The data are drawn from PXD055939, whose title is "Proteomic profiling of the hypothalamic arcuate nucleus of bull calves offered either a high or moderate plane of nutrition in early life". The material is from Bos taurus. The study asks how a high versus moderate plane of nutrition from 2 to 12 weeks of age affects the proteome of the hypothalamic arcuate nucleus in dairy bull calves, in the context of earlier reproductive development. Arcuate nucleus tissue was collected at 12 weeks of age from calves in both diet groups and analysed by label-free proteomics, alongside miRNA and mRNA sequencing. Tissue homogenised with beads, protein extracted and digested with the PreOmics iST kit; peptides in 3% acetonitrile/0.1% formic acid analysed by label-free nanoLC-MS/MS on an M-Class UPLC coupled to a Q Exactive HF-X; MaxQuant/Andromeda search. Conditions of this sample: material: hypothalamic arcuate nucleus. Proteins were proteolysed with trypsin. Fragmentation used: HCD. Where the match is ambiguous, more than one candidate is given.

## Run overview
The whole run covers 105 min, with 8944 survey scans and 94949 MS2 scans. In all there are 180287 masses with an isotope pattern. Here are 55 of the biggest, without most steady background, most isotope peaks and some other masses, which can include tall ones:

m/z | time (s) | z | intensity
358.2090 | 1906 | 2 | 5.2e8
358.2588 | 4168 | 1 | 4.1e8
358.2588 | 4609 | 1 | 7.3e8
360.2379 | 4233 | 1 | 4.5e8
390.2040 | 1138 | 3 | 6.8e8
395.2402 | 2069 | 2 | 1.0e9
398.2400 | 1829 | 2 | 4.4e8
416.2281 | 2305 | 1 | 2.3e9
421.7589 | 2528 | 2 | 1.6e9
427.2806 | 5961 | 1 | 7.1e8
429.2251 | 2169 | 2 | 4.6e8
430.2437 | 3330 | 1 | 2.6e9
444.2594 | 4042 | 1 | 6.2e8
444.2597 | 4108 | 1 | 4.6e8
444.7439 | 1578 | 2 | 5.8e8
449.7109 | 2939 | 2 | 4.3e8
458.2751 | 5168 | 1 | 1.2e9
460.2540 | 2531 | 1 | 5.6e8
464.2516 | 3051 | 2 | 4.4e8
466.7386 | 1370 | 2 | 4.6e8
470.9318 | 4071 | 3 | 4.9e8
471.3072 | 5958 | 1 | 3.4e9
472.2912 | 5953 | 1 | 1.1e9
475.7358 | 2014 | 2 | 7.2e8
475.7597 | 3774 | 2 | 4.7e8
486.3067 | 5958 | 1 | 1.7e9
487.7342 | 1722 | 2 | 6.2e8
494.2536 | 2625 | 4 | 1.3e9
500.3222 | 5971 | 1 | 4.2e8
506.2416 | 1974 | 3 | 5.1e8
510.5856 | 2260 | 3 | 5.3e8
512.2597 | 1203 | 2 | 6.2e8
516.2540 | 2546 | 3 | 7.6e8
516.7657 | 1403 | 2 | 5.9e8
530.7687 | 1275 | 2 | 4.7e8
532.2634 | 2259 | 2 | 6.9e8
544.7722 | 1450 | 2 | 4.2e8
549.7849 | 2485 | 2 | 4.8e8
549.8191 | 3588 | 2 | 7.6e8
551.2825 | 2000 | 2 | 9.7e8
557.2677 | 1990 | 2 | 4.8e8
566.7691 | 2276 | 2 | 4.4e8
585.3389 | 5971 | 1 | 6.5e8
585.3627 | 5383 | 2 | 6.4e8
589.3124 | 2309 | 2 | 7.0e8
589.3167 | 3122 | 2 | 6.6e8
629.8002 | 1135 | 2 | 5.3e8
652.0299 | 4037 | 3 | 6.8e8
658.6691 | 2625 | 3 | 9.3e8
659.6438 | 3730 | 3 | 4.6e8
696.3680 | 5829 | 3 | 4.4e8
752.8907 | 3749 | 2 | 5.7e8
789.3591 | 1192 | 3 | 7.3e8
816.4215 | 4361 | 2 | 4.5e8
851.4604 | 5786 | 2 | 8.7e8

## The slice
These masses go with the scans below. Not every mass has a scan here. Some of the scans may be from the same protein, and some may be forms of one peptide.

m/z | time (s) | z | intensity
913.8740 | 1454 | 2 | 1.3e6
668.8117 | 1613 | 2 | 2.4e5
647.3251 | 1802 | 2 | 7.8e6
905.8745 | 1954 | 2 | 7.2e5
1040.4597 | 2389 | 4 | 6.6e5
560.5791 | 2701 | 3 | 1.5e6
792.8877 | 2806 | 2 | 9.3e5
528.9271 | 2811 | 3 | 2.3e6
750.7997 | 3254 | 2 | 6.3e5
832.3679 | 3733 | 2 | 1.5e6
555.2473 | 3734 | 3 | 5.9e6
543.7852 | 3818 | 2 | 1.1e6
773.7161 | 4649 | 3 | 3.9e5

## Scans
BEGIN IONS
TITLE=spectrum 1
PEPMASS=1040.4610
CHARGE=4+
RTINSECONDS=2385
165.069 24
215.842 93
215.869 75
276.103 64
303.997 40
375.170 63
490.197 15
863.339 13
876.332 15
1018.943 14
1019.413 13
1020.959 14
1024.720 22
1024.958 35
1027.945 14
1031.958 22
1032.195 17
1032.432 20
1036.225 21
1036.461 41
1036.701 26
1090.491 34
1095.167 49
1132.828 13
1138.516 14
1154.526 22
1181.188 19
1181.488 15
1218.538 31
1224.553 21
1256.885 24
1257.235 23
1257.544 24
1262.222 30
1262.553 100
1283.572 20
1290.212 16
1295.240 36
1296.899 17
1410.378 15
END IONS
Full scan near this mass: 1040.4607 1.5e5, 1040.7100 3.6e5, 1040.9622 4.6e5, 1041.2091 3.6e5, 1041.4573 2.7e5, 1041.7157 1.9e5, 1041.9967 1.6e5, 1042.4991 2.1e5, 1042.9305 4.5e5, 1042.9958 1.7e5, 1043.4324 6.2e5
Proposed sequence: M[Oxidation]QVDQEEPHVEEQQQQTPAENRVESEEMETSQAGSK
Match confidence: probable, 90%
Not ruled out: none close
Protein: Heat shock 70 kDa protein 4 (HSPA4, E1BBY7)
Labelled peaks: 1090.491 is y20++; 1154.526 is y21++; 1218.538 is y22++; 1095.167 is y29+++; 1181.188 is y31+++; 1262.222 is y33+++; 1295.240 is y34+++; 276.103 is b2; 375.170 is b3; 490.197 is b4; 876.332 is b7; 1290.212 is b33+++; 1031.958 is b17-H2O++; 1032.432 is b17-NH3++; 1262.553 is y33+++ M+1

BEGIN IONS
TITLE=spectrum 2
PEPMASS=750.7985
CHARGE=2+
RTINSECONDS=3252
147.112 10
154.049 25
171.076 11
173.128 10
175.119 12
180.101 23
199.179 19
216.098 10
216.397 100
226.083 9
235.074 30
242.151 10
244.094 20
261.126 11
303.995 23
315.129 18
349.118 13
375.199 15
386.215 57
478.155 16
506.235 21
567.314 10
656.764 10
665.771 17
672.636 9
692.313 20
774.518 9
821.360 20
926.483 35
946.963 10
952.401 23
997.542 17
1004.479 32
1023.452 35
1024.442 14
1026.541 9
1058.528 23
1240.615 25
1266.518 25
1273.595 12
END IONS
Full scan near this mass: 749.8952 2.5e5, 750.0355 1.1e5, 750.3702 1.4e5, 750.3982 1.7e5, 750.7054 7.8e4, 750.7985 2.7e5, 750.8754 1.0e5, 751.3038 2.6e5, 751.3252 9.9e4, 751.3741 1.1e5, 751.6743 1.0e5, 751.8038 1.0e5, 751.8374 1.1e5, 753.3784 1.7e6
Proposed sequence: SM[Oxidation]NEAMEWMNNK
Match confidence: confident, 99%
Not ruled out: none close
Protein: Heat shock 70 kDa protein 4 (HSPA4, E1BBY7)
Labelled peaks: 147.112 is y1; 375.199 is y3; 506.235 is y4; 692.313 is y5; 821.360 is y6; 952.401 is y7; 1023.452 is y8; 1266.518 is y10; 235.074 is b2; 349.118 is b3; 478.155 is b4; 171.076 is b2-CH4SO; 315.129 is int(NEA)

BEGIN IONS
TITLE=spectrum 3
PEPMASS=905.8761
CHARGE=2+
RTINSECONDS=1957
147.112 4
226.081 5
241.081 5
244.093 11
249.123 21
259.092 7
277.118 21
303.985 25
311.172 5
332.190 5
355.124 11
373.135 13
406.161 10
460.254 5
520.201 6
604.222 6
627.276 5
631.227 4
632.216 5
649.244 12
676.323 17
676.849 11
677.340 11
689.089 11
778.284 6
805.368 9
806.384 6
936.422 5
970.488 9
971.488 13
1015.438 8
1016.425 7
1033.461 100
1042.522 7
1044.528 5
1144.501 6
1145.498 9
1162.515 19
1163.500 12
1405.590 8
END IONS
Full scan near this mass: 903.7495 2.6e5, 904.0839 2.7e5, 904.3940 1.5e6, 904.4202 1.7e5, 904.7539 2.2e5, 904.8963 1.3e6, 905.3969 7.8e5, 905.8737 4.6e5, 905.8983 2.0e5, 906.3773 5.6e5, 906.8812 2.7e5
Proposed sequence: FEENEEPMETDQNAK
Match confidence: confident, 99%
Not ruled out: none close
Protein: Heat shock 70 kDa protein 4 (HSPA4, E1BBY7)
Labelled peaks: 147.112 is y1; 332.190 is y3; 460.254 is y4; 676.323 is y6; 805.368 is y7; 936.422 is y8; 1033.461 is y9; 1162.515 is y10; 1405.590 is y12; 277.118 is b2; 406.161 is b3; 520.201 is b4; 649.244 is b5; 778.284 is b6; 1015.438 is y9-H2O; 1016.425 is y9-NH3; 1144.501 is y10-H2O; 1145.498 is y10-NH3; 631.227 is b5-H2O; 632.216 is b5-NH3; 249.123 is a2; 226.081 is int(EN-H2O); 241.081 is int(EE-H2O); 244.093 is int(EN); 259.092 is int(EE); 355.124 is int(EEN-H2O); 373.135 is int(EEN)

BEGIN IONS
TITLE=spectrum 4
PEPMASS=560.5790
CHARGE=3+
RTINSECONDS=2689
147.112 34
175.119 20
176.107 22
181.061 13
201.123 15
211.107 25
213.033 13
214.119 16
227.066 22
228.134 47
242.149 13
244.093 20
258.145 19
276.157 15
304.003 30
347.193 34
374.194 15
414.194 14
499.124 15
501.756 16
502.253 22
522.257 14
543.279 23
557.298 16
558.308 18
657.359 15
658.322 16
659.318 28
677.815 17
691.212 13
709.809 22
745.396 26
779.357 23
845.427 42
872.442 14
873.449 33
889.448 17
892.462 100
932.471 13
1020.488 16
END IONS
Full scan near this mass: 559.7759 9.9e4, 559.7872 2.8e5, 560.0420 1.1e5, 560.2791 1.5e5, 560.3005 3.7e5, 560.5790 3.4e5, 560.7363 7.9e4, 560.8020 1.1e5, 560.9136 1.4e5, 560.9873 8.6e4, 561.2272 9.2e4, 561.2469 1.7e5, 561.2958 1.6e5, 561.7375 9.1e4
Proposed sequence: EDQYDHLDAADM[Oxidation]LK
Match confidence: possible, 60%
Not ruled out: none close
Protein: Heat shock 70 kDa protein 4 (HSPA4, E1BBY7), if the peptide is right
Labelled peaks: 147.112 is y1; 522.257 is y4; 779.357 is y7; 709.809 is y12-NH3++; 227.066 is b2-H2O

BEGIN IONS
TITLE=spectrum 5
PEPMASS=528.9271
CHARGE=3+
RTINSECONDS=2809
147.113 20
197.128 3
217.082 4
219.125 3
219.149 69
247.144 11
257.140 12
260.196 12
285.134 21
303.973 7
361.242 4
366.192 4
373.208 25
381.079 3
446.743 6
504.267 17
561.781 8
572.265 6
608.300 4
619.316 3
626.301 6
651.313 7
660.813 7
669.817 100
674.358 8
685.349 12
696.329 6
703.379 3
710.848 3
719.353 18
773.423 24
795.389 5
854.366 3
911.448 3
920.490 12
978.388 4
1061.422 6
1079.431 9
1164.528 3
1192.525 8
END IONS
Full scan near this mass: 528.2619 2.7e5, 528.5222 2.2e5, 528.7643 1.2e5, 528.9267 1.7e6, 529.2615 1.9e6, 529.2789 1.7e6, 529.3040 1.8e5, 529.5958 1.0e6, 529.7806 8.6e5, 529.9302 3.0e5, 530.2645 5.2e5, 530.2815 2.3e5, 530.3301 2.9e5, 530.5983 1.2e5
Proposed sequence: FVSEDDRNNFTLK
Match confidence: confident, 99%
Not ruled out: none close
Protein: Heat shock 70 kDa protein 4 (HSPA4, E1BBY7)
Labelled peaks: 147.113 is y1; 260.196 is y2; 361.242 is y3; 504.267 is y8++; 561.781 is y9++; 626.301 is y10++; 669.817 is y11++; 719.353 is y12++; 247.144 is b2; 660.813 is y11-H2O++; 219.149 is a2; 217.082 is int(SE)
Looks chimeric with: HFVGMLPEK, 2+, precursor 529.28. Ions: 285.134 is b2; 373.208 is y3; 572.265 is b5; 674.358 is y6; 685.349 is b6; 773.423 is y7; 911.448 is b8; 920.490 is y8

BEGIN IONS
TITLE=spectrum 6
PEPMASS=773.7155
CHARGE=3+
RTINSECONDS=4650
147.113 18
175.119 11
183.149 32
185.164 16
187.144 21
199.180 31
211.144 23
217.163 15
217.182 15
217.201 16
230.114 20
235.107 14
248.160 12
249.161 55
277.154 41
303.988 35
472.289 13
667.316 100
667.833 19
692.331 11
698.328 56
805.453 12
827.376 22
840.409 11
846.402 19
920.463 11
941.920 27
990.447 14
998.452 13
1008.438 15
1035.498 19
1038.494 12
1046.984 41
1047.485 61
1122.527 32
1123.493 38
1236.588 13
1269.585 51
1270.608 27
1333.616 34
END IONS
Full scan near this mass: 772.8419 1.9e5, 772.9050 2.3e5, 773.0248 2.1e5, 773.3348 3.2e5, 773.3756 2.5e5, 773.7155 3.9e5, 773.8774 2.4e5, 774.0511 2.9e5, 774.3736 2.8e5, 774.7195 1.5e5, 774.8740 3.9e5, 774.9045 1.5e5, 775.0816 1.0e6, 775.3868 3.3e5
Proposed sequence: LLPLNDC[Carbamidomethyl]RYALYDATYETK
Match confidence: probable, 90%
Not ruled out: none close
Protein: Cofilin-2 (CFL2, Q148F1)
Labelled peaks: 147.113 is y1; 248.160 is y2; 827.376 is y7; 990.447 is y8; 941.920 is y15++; 998.452 is y16++; 1046.984 is y17++; 698.328 is y17+++; 199.180 is a2; 1047.485 is y17++ M+1

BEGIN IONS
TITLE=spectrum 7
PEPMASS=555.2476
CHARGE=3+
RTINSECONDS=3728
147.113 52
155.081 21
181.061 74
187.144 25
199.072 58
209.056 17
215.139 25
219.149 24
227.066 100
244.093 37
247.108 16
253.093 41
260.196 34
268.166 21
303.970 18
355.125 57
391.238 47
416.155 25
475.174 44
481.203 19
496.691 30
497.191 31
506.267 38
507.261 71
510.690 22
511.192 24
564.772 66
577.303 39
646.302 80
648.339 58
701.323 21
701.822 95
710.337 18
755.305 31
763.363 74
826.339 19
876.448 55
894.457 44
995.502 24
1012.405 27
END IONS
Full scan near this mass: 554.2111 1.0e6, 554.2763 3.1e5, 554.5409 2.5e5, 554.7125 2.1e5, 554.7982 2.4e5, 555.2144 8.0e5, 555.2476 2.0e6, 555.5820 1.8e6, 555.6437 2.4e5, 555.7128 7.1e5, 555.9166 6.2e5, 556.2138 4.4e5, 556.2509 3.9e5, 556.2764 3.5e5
Proposed sequence: EDQYDHLDAADMLK
Match confidence: confident, 99%
Not ruled out: none close
Protein: Heat shock 70 kDa protein 4 (HSPA4, E1BBY7)
Labelled peaks: 147.113 is y1; 260.196 is y2; 391.238 is y3; 506.267 is y4; 577.303 is y5; 648.339 is y6; 763.363 is y7; 876.448 is y8; 507.261 is y9++; 564.772 is y10++; 646.302 is y11++; 710.337 is y12++; 995.502 is y9-H2O; 701.323 is y12-H2O++; 701.822 is y12-NH3++; 227.066 is b2-H2O; 355.125 is b3-H2O; 244.093 is int(DQ); 253.093 is int(DH); 416.155 is int(YDH); 481.203 is int(DHLD)

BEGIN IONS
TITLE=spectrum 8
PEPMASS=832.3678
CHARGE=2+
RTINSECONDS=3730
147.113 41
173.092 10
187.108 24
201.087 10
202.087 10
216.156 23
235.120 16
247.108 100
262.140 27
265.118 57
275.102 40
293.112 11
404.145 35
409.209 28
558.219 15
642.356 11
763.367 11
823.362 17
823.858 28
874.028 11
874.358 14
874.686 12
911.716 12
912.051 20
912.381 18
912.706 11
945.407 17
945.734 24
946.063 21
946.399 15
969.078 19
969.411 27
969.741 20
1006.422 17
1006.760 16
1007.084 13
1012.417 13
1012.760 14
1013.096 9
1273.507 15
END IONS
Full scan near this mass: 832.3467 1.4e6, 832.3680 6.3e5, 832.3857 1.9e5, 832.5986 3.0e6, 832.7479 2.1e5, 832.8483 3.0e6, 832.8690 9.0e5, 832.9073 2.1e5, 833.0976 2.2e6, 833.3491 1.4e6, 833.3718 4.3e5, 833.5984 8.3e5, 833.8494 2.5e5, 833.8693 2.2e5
Proposed sequence: EDQYDHLDAADMLK
Match confidence: possible, 60%
Not ruled out: none close
Protein: Heat shock 70 kDa protein 4 (HSPA4, E1BBY7), if the peptide is right
Labelled peaks: 147.113 is y1; 763.367 is y7; 1273.507 is b11; 823.362 is p-H2O++; 823.858 is p-NH3++

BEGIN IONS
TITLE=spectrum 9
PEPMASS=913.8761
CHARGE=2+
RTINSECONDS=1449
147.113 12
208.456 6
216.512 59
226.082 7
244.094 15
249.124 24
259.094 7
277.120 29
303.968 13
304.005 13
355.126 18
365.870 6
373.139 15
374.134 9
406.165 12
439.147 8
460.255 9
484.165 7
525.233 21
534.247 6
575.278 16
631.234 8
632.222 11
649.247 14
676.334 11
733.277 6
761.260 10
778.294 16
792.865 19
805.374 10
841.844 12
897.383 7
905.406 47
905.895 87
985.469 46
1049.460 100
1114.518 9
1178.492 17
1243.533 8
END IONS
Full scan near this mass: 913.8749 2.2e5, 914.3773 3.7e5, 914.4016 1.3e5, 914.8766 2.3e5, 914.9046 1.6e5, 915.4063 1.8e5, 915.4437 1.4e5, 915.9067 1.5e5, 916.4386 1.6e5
Against scan 3, the neutral mass is about 16.00 Da heavier. The peaks in common include that scan's b2, b3, b5, b6, y1, y4, y6 and y7. Moved by the same mass: that scan's y9 to 1049.460, y10 to 1178.492.
Proposed sequence: FEENEEPM[Oxidation]ETDQNAK
Match confidence: confident, 99%
Not ruled out: none close
Protein: Heat shock 70 kDa protein 4 (HSPA4, E1BBY7)
Labelled peaks: 147.113 is y1; 460.255 is y4; 575.278 is y5; 676.334 is y6; 805.374 is y7; 1049.460 is y9; 525.233 is y9++; 1178.492 is y10; 277.120 is b2; 406.165 is b3; 649.247 is b5; 778.294 is b6; 985.469 is y9-CH4SO; 631.234 is b5-H2O; 632.222 is b5-NH3; 761.260 is b6-NH3; 249.124 is a2; 226.082 is int(EN-H2O); 244.094 is int(EN); 259.094 is int(EE); 355.126 is int(EEN-H2O); 373.139 is int(EEN)

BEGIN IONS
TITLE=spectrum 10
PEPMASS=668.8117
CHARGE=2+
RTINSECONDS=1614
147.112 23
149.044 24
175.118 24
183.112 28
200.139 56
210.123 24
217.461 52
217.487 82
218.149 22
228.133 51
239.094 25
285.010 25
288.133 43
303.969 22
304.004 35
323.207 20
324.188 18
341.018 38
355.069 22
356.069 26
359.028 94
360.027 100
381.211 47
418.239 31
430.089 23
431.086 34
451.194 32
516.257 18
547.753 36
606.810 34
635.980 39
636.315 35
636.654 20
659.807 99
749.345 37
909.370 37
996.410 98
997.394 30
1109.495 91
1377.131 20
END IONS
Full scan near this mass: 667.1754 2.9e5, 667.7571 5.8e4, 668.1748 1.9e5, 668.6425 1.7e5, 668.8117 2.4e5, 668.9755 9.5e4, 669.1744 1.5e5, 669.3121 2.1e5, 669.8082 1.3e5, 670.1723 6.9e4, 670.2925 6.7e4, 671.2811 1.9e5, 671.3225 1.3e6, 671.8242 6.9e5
Proposed sequence: QVISC[Carbamidomethyl]SEDGSVR
Match confidence: confident, 99%
Not ruled out: none close
Protein: WD repeat-containing protein 41 (WDR41, Q0VBY5)
Labelled peaks: 175.118 is y1; 418.239 is y4; 749.345 is y7; 909.370 is y8; 996.410 is y9; 1109.495 is y10; 228.133 is b2; 210.123 is b2-H2O; 323.207 is b3-H2O; 324.188 is b3-NH3; 200.139 is a2; 659.807 is p-H2O++

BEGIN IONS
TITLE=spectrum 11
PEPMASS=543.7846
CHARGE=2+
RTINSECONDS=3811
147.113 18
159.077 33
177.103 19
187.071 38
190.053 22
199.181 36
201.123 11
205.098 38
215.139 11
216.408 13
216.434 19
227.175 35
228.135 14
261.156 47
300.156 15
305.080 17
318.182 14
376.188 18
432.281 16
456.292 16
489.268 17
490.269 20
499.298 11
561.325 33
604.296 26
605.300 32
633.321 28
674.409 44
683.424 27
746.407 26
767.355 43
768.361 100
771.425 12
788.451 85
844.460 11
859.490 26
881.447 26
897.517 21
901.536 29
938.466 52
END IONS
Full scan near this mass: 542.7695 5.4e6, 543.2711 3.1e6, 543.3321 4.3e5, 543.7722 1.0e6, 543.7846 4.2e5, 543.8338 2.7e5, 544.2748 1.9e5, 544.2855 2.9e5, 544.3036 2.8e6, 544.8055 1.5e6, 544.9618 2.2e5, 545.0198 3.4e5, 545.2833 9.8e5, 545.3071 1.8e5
Proposed sequence: [Acetyl]-M[Oxidation]DVNIAPLR
Match confidence: probable, 90%
Not ruled out: none close
Protein: PRA1 family protein 3 (ARL6IP5, Q5E9M1)
Labelled peaks: 456.292 is y4; 683.424 is y6; 897.517 is y8; 190.053 is b1; 305.080 is b2
Looks chimeric with: DALNIETAIK, 2+, precursor 544.30. Ions: 147.113 is y1; 187.071 is b2; 300.156 is b3; 432.281 is y4; 561.325 is y5; 674.409 is y6; 788.451 is y7; 901.536 is y8

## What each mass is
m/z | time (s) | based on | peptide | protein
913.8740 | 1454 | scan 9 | FEENEEPM[Oxidation]ETDQNAK | HSPA4
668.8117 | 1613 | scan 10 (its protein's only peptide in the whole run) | QVISC[Carbamidomethyl]SEDGSVR | WDR41 (rests on one peptide)
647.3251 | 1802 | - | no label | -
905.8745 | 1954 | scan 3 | FEENEEPMETDQNAK | HSPA4
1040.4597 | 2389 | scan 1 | M[Oxidation]QVDQEEPHVEEQQQQTPAENRVESEEMETSQAGSK | HSPA4
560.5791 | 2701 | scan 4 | EDQYDHLDAADM[Oxidation]LK (uncertain) | HSPA4, if the peptide is right
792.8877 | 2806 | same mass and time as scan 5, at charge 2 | FVSEDDRNNFTLK | HSPA4
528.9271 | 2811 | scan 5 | FVSEDDRNNFTLK | HSPA4
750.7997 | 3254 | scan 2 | SM[Oxidation]NEAMEWMNNK | HSPA4
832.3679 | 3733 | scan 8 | EDQYDHLDAADMLK (uncertain) | HSPA4, if the peptide is right
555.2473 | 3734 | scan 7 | EDQYDHLDAADMLK | HSPA4
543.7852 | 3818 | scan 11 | [Acetyl]-M[Oxidation]DVNIAPLR | ARL6IP5
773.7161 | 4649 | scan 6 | LLPLNDC[Carbamidomethyl]RYALYDATYETK | CFL2

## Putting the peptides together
- Scans 1, 2, 3, 5, 7 and 9: 5 peptides of Heat shock 70 kDa protein 4 (HSPA4, E1BBY7). These scans cover residues 503-517, 522-557, 639-651, 720-733 and 737-748 of its 840 residues. Scans 4 and 8 may belong here too.